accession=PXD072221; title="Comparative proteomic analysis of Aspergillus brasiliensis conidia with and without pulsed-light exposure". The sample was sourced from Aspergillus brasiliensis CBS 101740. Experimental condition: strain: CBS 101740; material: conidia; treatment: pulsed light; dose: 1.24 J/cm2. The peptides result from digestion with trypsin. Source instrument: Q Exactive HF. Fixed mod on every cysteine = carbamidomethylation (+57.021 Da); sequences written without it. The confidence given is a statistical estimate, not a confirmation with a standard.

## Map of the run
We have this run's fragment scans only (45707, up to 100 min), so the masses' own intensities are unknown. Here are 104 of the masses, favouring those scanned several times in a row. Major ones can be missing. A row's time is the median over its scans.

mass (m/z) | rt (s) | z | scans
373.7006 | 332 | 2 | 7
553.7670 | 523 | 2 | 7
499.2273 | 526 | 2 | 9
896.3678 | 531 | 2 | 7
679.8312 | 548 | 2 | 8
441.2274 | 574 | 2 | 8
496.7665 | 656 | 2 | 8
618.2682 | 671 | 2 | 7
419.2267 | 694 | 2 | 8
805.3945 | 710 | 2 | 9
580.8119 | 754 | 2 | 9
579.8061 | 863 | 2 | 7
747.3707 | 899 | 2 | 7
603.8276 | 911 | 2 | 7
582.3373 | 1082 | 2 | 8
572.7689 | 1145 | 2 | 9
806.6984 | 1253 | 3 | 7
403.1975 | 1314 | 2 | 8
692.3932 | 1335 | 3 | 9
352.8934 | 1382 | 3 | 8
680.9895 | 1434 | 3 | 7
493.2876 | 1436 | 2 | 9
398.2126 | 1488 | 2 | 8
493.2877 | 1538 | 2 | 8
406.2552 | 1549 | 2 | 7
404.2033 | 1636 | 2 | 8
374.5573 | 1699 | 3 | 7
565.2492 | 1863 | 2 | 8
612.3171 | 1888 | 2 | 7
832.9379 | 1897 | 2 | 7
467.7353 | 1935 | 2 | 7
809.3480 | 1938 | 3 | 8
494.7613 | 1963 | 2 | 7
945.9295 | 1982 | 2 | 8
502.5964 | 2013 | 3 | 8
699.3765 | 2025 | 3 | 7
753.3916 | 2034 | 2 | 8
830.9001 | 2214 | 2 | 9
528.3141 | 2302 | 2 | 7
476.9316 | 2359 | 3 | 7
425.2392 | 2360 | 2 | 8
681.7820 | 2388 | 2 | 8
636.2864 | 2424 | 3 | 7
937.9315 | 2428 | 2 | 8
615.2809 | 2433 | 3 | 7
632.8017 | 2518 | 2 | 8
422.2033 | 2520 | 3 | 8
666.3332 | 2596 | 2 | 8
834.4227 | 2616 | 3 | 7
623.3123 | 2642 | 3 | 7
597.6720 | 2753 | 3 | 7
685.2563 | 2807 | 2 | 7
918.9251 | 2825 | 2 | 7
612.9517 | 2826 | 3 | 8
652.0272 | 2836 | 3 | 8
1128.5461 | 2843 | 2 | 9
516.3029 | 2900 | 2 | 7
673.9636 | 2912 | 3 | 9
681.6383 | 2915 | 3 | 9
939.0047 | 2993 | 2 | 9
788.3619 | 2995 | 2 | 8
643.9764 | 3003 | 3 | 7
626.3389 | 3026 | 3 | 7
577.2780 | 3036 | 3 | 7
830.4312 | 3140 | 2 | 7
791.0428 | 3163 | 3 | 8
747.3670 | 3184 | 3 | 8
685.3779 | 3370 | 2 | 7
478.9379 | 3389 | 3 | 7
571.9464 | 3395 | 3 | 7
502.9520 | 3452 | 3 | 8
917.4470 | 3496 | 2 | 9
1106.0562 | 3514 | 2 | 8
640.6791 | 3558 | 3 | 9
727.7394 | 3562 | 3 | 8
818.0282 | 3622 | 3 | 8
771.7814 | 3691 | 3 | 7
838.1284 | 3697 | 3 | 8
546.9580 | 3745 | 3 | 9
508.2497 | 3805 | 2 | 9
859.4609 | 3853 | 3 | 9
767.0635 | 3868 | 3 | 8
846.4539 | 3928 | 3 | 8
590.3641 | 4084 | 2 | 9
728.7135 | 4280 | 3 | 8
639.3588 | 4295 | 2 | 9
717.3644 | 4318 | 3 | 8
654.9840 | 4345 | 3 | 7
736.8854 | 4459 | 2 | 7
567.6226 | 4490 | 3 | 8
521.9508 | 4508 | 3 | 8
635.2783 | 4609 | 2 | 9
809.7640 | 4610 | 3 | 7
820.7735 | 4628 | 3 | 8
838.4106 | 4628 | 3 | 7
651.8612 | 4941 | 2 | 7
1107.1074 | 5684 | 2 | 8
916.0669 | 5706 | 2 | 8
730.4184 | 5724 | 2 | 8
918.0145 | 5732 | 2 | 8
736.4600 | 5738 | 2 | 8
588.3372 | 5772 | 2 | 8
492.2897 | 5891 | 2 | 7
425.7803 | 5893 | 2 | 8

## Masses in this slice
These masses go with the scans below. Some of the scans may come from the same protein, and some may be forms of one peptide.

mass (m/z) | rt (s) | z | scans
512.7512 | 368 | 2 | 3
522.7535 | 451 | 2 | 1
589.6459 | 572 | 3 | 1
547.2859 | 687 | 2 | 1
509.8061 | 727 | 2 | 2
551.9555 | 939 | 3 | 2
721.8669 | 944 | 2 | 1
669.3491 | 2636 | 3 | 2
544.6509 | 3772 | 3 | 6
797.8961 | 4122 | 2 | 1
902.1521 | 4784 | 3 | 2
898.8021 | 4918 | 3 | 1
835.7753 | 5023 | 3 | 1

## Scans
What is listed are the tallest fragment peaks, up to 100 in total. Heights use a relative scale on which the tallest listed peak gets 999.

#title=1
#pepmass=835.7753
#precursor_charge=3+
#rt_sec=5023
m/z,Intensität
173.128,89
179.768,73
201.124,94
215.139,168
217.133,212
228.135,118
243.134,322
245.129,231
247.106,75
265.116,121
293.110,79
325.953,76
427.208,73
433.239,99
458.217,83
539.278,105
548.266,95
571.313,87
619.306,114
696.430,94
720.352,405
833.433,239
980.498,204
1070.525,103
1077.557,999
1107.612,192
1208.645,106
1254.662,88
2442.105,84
Peak annotations: 433.239 [y5], 548.266 [y6 +D], 619.306 [y7 +A], 720.352 [y8 +T], 833.433 [y9 +I], 980.498 [y10 +F], 1077.557 [y11 +P], 539.278 [y11++], 243.134 [b2 +IE], 201.124 [y2-NH3], 1070.525 [b10-H2O], 215.139 [a2], 217.133 [internal PF-CO], 228.135 [internal IN], 245.129 [internal PF]
Sequence: IELSSSLQTEINLPFITADASGAK, fairly confident
Protein: Iron-sulfur cluster biogenesis chaperone, mitochondrial (ASPBRDRAFT_43214, A0A1L9UJH7)

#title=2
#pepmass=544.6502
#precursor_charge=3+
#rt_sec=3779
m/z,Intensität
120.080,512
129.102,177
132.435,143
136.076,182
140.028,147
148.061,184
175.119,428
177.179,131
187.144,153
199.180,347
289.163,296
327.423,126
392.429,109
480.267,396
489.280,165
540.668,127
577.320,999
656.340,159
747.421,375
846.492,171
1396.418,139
Peak annotations: 175.119 [y1 +R], 480.267 [y4 +PAH], 577.320 [y5 +P], 289.163 [y5++], 747.421 [y7 +GI], 846.492 [y8 +V], 656.340 [b6-NH3], 199.180 [a2], 120.080 [Imm-F]
Sequence: LLGNFQLVGIPPAHR, fairly confident
Protein: Iron-sulfur cluster biogenesis chaperone, mitochondrial (ASPBRDRAFT_43214, A0A1L9UJH7)

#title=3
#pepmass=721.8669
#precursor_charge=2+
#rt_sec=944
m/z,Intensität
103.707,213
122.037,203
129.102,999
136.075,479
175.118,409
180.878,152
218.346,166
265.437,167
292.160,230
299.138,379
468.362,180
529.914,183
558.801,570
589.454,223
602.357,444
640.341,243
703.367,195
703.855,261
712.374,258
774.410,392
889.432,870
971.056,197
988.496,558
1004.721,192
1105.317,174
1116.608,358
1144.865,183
Peak annotations: 175.118 [y1 +R], 602.357 [y5], 774.410 [y7 +GD], 889.432 [y8 +D], 988.496 [y9 +V], 1116.608 [y10 +K], 558.801 [y10++], 640.341 [y11++ +Y], 299.138 [a2], 136.075 [Imm-Y]
Sequence: YYKVDGDGKIER, confident
Protein: Ubiquitin-like domain-containing protein (ASPBRDRAFT_117870, A0A1L9UX45)

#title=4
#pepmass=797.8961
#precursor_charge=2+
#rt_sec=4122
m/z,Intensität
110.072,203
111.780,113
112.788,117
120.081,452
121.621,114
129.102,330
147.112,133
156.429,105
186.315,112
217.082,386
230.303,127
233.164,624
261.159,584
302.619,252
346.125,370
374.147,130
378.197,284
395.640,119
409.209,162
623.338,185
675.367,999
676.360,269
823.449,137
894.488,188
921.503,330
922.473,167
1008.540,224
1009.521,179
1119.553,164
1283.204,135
Peak annotations: 147.112 [y1 +K], 409.209 [y3 +FD], 623.338 [y5 +TL], 823.449 [y7 +SL], 894.488 [y8 +A], 1008.540 [y9 +N], 217.082 [b2 +TD], 346.125 [b3 +E], 129.102 [y1-H2O], 1119.553 [y10-NH3], 120.081 [Imm-F]
Sequence: TDELQNASLTLFDK, fairly confident
Protein: Iron-sulfur cluster biogenesis chaperone, mitochondrial (ASPBRDRAFT_43214, A0A1L9UJH7)

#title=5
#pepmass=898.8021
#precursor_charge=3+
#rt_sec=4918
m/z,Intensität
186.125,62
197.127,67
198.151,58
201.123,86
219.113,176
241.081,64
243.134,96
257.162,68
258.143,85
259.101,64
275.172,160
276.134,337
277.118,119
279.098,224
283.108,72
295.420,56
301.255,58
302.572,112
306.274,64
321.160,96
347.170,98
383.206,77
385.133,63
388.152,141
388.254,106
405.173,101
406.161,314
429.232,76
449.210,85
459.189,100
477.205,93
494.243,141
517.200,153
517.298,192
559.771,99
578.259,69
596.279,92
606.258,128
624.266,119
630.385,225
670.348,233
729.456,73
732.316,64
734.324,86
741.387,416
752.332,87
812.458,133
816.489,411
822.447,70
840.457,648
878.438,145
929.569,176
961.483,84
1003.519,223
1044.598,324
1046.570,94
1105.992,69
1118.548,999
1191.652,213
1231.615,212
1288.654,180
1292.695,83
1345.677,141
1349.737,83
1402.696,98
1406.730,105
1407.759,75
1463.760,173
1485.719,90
Peak annotations: 275.172 [y2 +QK], 388.254 [y3 +I], 517.298 [y4 +E], 630.385 [y5 +L], 729.456 [y6 +V], 816.489 [y7 +S], 929.569 [y8 +I], 1044.598 [y9 +D], 1191.652 [y10 +F], 1292.695 [y11 +T], 1349.737 [y12 +G], 1406.730 [y13 +G], 1463.760 [y14 +G], 670.348 [b6], 741.387 [b7 +A], 840.457 [b8 +V], 1003.519 [b9 +Y], 1118.548 [b10 +D], 559.771 [b10++], 1231.615 [b11 +L], 1288.654 [b12 +G], 1345.677 [b13 +G], 1402.696 [b14 +G], 257.162 [y2-H2O], 258.143 [y2-NH3], 822.447 [b8-H2O], 1485.719 [b15-H2O], 812.458 [a8], 201.123 [internal IS], 243.134 [internal LE], 279.098 [internal YD], 429.232 [internal SVLE]
Sequence: EADRVVAVYDLGGGTFDISVLEIQK, confident
Protein: Iron-sulfur cluster biogenesis chaperone, mitochondrial (ASPBRDRAFT_43214, A0A1L9UJH7)

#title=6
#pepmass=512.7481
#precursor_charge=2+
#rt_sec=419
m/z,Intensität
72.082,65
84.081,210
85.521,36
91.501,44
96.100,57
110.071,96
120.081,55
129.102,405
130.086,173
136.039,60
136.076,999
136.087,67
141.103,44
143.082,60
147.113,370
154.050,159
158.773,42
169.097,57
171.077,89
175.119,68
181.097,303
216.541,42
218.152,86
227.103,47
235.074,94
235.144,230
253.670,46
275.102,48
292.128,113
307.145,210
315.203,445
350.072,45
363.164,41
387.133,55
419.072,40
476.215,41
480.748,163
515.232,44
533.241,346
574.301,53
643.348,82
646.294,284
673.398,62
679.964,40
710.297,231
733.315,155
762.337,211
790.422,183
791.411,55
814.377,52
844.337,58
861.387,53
Peak annotations: 147.113 [y1 +K], 218.152 [y2 +A], 315.203 [y3 +P], 643.348 [y6 +GRD], 790.422 [y7 +F], 235.074 [b2 +SM(ox)], 710.297 [b6], 129.102 [y1-H2O], 130.086 [y1-NH3], 171.077 [b2-CH4SO], 646.294 [b6-CH4SO], 480.748 [prec-CH4SO++], 84.081 [Imm-K-NH3], 120.081 [Imm-F]
Sequence: SM(ox)FGRDPAK, confident
Protein: Iron-sulfur cluster biogenesis chaperone, mitochondrial (ASPBRDRAFT_43214, A0A1L9UJH7)

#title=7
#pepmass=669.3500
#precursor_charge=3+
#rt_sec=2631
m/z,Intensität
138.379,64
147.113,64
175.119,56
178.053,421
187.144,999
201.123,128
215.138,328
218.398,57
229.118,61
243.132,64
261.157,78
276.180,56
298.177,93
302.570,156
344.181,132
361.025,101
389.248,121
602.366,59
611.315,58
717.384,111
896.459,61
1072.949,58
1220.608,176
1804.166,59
Peak annotations: 147.113 [y1 +K], 261.157 [y2 +N], 389.248 [y3 +K], 602.366 [y5 +NV], 717.384 [y6 +D], 1220.608 [y11], 896.459 [y16++], 215.138 [b2 +TI], 298.177 [b3-H2O], 187.144 [a2], 201.123 [internal EV-CO], 229.118 [internal EV], 243.132 [internal LE], 344.181 [internal TLE]
Sequence: TITLEVESSDTIDNVKNK, fairly confident
Protein: a variant or close relative of Ubiquitin-like domain-containing protein (ASPBRDRAFT_117870, A0A1L9UX45)

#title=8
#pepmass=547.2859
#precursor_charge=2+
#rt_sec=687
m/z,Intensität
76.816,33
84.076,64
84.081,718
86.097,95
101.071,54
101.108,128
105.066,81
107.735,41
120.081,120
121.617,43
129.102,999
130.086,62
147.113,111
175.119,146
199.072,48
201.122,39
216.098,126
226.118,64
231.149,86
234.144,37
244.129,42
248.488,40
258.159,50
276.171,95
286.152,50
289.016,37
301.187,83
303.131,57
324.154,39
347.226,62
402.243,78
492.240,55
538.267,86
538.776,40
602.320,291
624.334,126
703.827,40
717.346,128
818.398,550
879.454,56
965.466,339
Peak annotations: 175.119 [y1 +R], 402.243 [y3 +VQ], 602.320 [y5 +AE], 717.346 [y6 +D], 818.398 [y7 +T], 965.466 [y8 +F], 276.171 [b2 +KF], 492.240 [b4 +TD], 286.152 [y2-NH3], 258.159 [b2-H2O], 101.108 [a1], 538.776 [prec-NH3++], 84.081 [Imm-K-NH3], 101.071 [Imm-Q], 120.081 [Imm-F]
Sequence: KFTDAEVQR, confident
Protein: Iron-sulfur cluster biogenesis chaperone, mitochondrial (ASPBRDRAFT_43214, A0A1L9UJH7)

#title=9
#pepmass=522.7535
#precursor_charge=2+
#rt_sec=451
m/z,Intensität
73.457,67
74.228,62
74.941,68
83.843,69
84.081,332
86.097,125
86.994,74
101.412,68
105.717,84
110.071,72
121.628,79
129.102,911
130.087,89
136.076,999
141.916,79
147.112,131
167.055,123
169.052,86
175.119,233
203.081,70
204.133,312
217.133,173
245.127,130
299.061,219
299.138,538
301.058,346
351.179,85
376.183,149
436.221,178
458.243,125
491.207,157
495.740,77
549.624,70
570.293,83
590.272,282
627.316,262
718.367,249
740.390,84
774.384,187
Relative to scan 3, this peptide measures about 398.23 Da lighter. Moved by the same mass: that scan's y5 to 204.133 (y2 here), y7 to 376.183 (y4 here), y8 to 491.207 (y5 here), y9 to 590.272 (y6 here), y10 to 718.367 (y7 here).
Peak annotations: 147.112 [y1 +K], 204.133 [y2 +G], 376.183 [y4 +GD], 491.207 [y5 +D], 590.272 [y6 +V], 718.367 [y7 +K], 129.102 [y1-H2O], 130.087 [y1-NH3], 351.179 [y7-NH3++], 299.138 [a2], 84.081 [Imm-K-NH3], 136.076 [Imm-Y]
Sequence: YYKVDGDGK, confident
Protein: Ubiquitin-like domain-containing protein (ASPBRDRAFT_117870, A0A1L9UX45)

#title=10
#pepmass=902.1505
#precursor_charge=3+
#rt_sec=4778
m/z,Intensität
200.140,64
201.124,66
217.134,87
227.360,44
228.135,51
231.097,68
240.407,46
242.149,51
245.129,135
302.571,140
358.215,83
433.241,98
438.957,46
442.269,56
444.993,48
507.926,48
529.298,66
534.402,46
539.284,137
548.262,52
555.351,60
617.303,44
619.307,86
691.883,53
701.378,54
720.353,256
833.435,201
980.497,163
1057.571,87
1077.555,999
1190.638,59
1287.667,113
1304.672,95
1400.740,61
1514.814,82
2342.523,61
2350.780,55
Relative to scan 1, the neutral mass is about 199.13 Da heavier. Recurring here: scan 1's y5, y6, y7, y8, y9, y10, y11 and y11++. Moved by the same mass: that scan's b2 to 442.269 (b4 here).
Peak annotations: 433.241 [y5], 548.262 [y6 +D], 619.307 [y7 +A], 720.353 [y8 +T], 833.435 [y9 +I], 980.497 [y10 +F], 1077.555 [y11 +P], 539.284 [y11++], 1190.638 [y12 +L], 1304.672 [y13 +N], 200.140 [b2 +AK], 442.269 [b4 +IE], 555.351 [b5 +L], 1057.571 [b10], 529.298 [b10++], 1287.667 [b12 +TE], 1400.740 [b13 +I], 1514.814 [b14 +N], 201.124 [y2-NH3], 691.883 [b13-H2O++], 217.134 [internal PF-CO], 228.135 [internal IN], 231.097 [internal TE], 242.149 [internal LQ], 245.129 [internal PF], 358.215 [internal LPF]
Sequence: AKIELSSSLQTEINLPFITADASGAK, confident
Protein: Iron-sulfur cluster biogenesis chaperone, mitochondrial (ASPBRDRAFT_43214, A0A1L9UJH7)

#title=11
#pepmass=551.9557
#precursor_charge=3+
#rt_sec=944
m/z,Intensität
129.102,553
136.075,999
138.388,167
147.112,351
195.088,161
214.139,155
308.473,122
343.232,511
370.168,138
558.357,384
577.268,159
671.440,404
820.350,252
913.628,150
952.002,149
Peak annotations: 147.112 [y1 +K], 343.232 [y3 +PV], 558.357 [y5 +SK], 671.440 [y6 +L], 577.268 [b5], 820.350 [b7 +EN], 129.102 [y1-H2O], 136.075 [Imm-Y]
Sequence: M(ox)KETAENYLSKPVK, fairly confident
Protein: Iron-sulfur cluster biogenesis chaperone, mitochondrial (ASPBRDRAFT_43214, A0A1L9UJH7)

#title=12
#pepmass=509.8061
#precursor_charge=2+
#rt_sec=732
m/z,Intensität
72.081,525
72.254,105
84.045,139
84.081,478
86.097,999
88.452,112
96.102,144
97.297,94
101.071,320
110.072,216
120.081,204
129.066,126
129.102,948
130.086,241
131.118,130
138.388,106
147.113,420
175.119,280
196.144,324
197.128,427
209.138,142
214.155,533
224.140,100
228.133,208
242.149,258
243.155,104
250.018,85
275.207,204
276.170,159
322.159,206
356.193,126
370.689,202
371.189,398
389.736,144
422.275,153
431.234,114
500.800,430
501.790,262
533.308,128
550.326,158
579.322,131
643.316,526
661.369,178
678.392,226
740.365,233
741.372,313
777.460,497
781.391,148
Peak annotations: 147.113 [y1 +K], 275.207 [y2 +K], 422.275 [y3 +F], 678.392 [y5 +QQ], 777.460 [y6 +V], 242.149 [b2 +QI], 129.102 [y1-H2O], 130.086 [y1-NH3], 533.308 [y4-NH3], 661.369 [y5-NH3], 224.140 [b2-H2O], 579.322 [b5-H2O], 101.071 [a1], 214.155 [a2], 500.800 [prec-H2O++], 228.133 [internal VQ], 276.170 [internal FK], 356.193 [internal VQQ], 72.081 [Imm-V], 84.045 [Imm-Q-NH3], 84.081 [Imm-K-NH3], 86.097 [Imm-L/I], 120.081 [Imm-F]
Sequence: QIVQQFKK, confident
Protein: Iron-sulfur cluster biogenesis chaperone, mitochondrial (ASPBRDRAFT_43214, A0A1L9UJH7)

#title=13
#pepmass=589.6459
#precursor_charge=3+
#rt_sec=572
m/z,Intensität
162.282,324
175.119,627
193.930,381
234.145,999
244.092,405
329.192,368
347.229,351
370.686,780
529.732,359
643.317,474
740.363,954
Peak annotations: 175.119 [y1 +R], 643.317 [y5], 740.363 [y6 +P], 370.686 [y6++], 244.092 [internal QD]
Sequence: NKIQDKEGIPPDQQR with an M+1 precursor, tentative
Protein: a variant or close relative of Ubiquitin-like domain-containing protein (ASPBRDRAFT_117870, A0A1L9UX45), if the peptide is right

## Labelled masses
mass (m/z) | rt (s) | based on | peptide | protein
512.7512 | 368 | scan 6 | SM(ox)FGRDPAK | Iron-sulfur cluster biogenesis chaperone, mitochondrial (A0A1L9UJH7)
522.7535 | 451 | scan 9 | YYKVDGDGK | Ubiquitin-like domain-containing protein (A0A1L9UX45)
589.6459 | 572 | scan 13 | NKIQDKEGIPPDQQR with an M+1 precursor (uncertain) | a variant or close relative of Ubiquitin-like domain-containing protein (A0A1L9UX45), if the peptide is right
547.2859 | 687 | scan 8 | KFTDAEVQR | Iron-sulfur cluster biogenesis chaperone, mitochondrial (A0A1L9UJH7)
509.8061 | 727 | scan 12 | QIVQQFKK | Iron-sulfur cluster biogenesis chaperone, mitochondrial (A0A1L9UJH7)
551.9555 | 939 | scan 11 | M(ox)KETAENYLSKPVK | Iron-sulfur cluster biogenesis chaperone, mitochondrial (A0A1L9UJH7)
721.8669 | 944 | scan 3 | YYKVDGDGKIER | Ubiquitin-like domain-containing protein (A0A1L9UX45)
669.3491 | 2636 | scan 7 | TITLEVESSDTIDNVKNK | a variant or close relative of Ubiquitin-like domain-containing protein (A0A1L9UX45)
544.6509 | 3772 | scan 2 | LLGNFQLVGIPPAHR | Iron-sulfur cluster biogenesis chaperone, mitochondrial (A0A1L9UJH7)
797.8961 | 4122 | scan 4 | TDELQNASLTLFDK | Iron-sulfur cluster biogenesis chaperone, mitochondrial (A0A1L9UJH7)
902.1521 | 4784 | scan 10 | AKIELSSSLQTEINLPFITADASGAK | Iron-sulfur cluster biogenesis chaperone, mitochondrial (A0A1L9UJH7)
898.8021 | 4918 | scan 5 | EADRVVAVYDLGGGTFDISVLEIQK | Iron-sulfur cluster biogenesis chaperone, mitochondrial (A0A1L9UJH7)
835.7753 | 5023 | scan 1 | IELSSSLQTEINLPFITADASGAK | Iron-sulfur cluster biogenesis chaperone, mitochondrial (A0A1L9UJH7)

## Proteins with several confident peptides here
- Scans 1, 2, 4, 5, 6, 8, 10, 11 and 12: 9 peptides of Iron-sulfur cluster biogenesis chaperone, mitochondrial (ASPBRDRAFT_43214, A0A1L9UJH7). These scans cover residues 118-126, 165-178, 226-250, 276-283, 306-331, 392-400, 490-504 and 632-645 of its 666 residues.
- Scans 3, 7 and 9: 3 peptides of Ubiquitin-like domain-containing protein (ASPBRDRAFT_117870, A0A1L9UX45) or of its close relatives. Scan 13 may belong here too.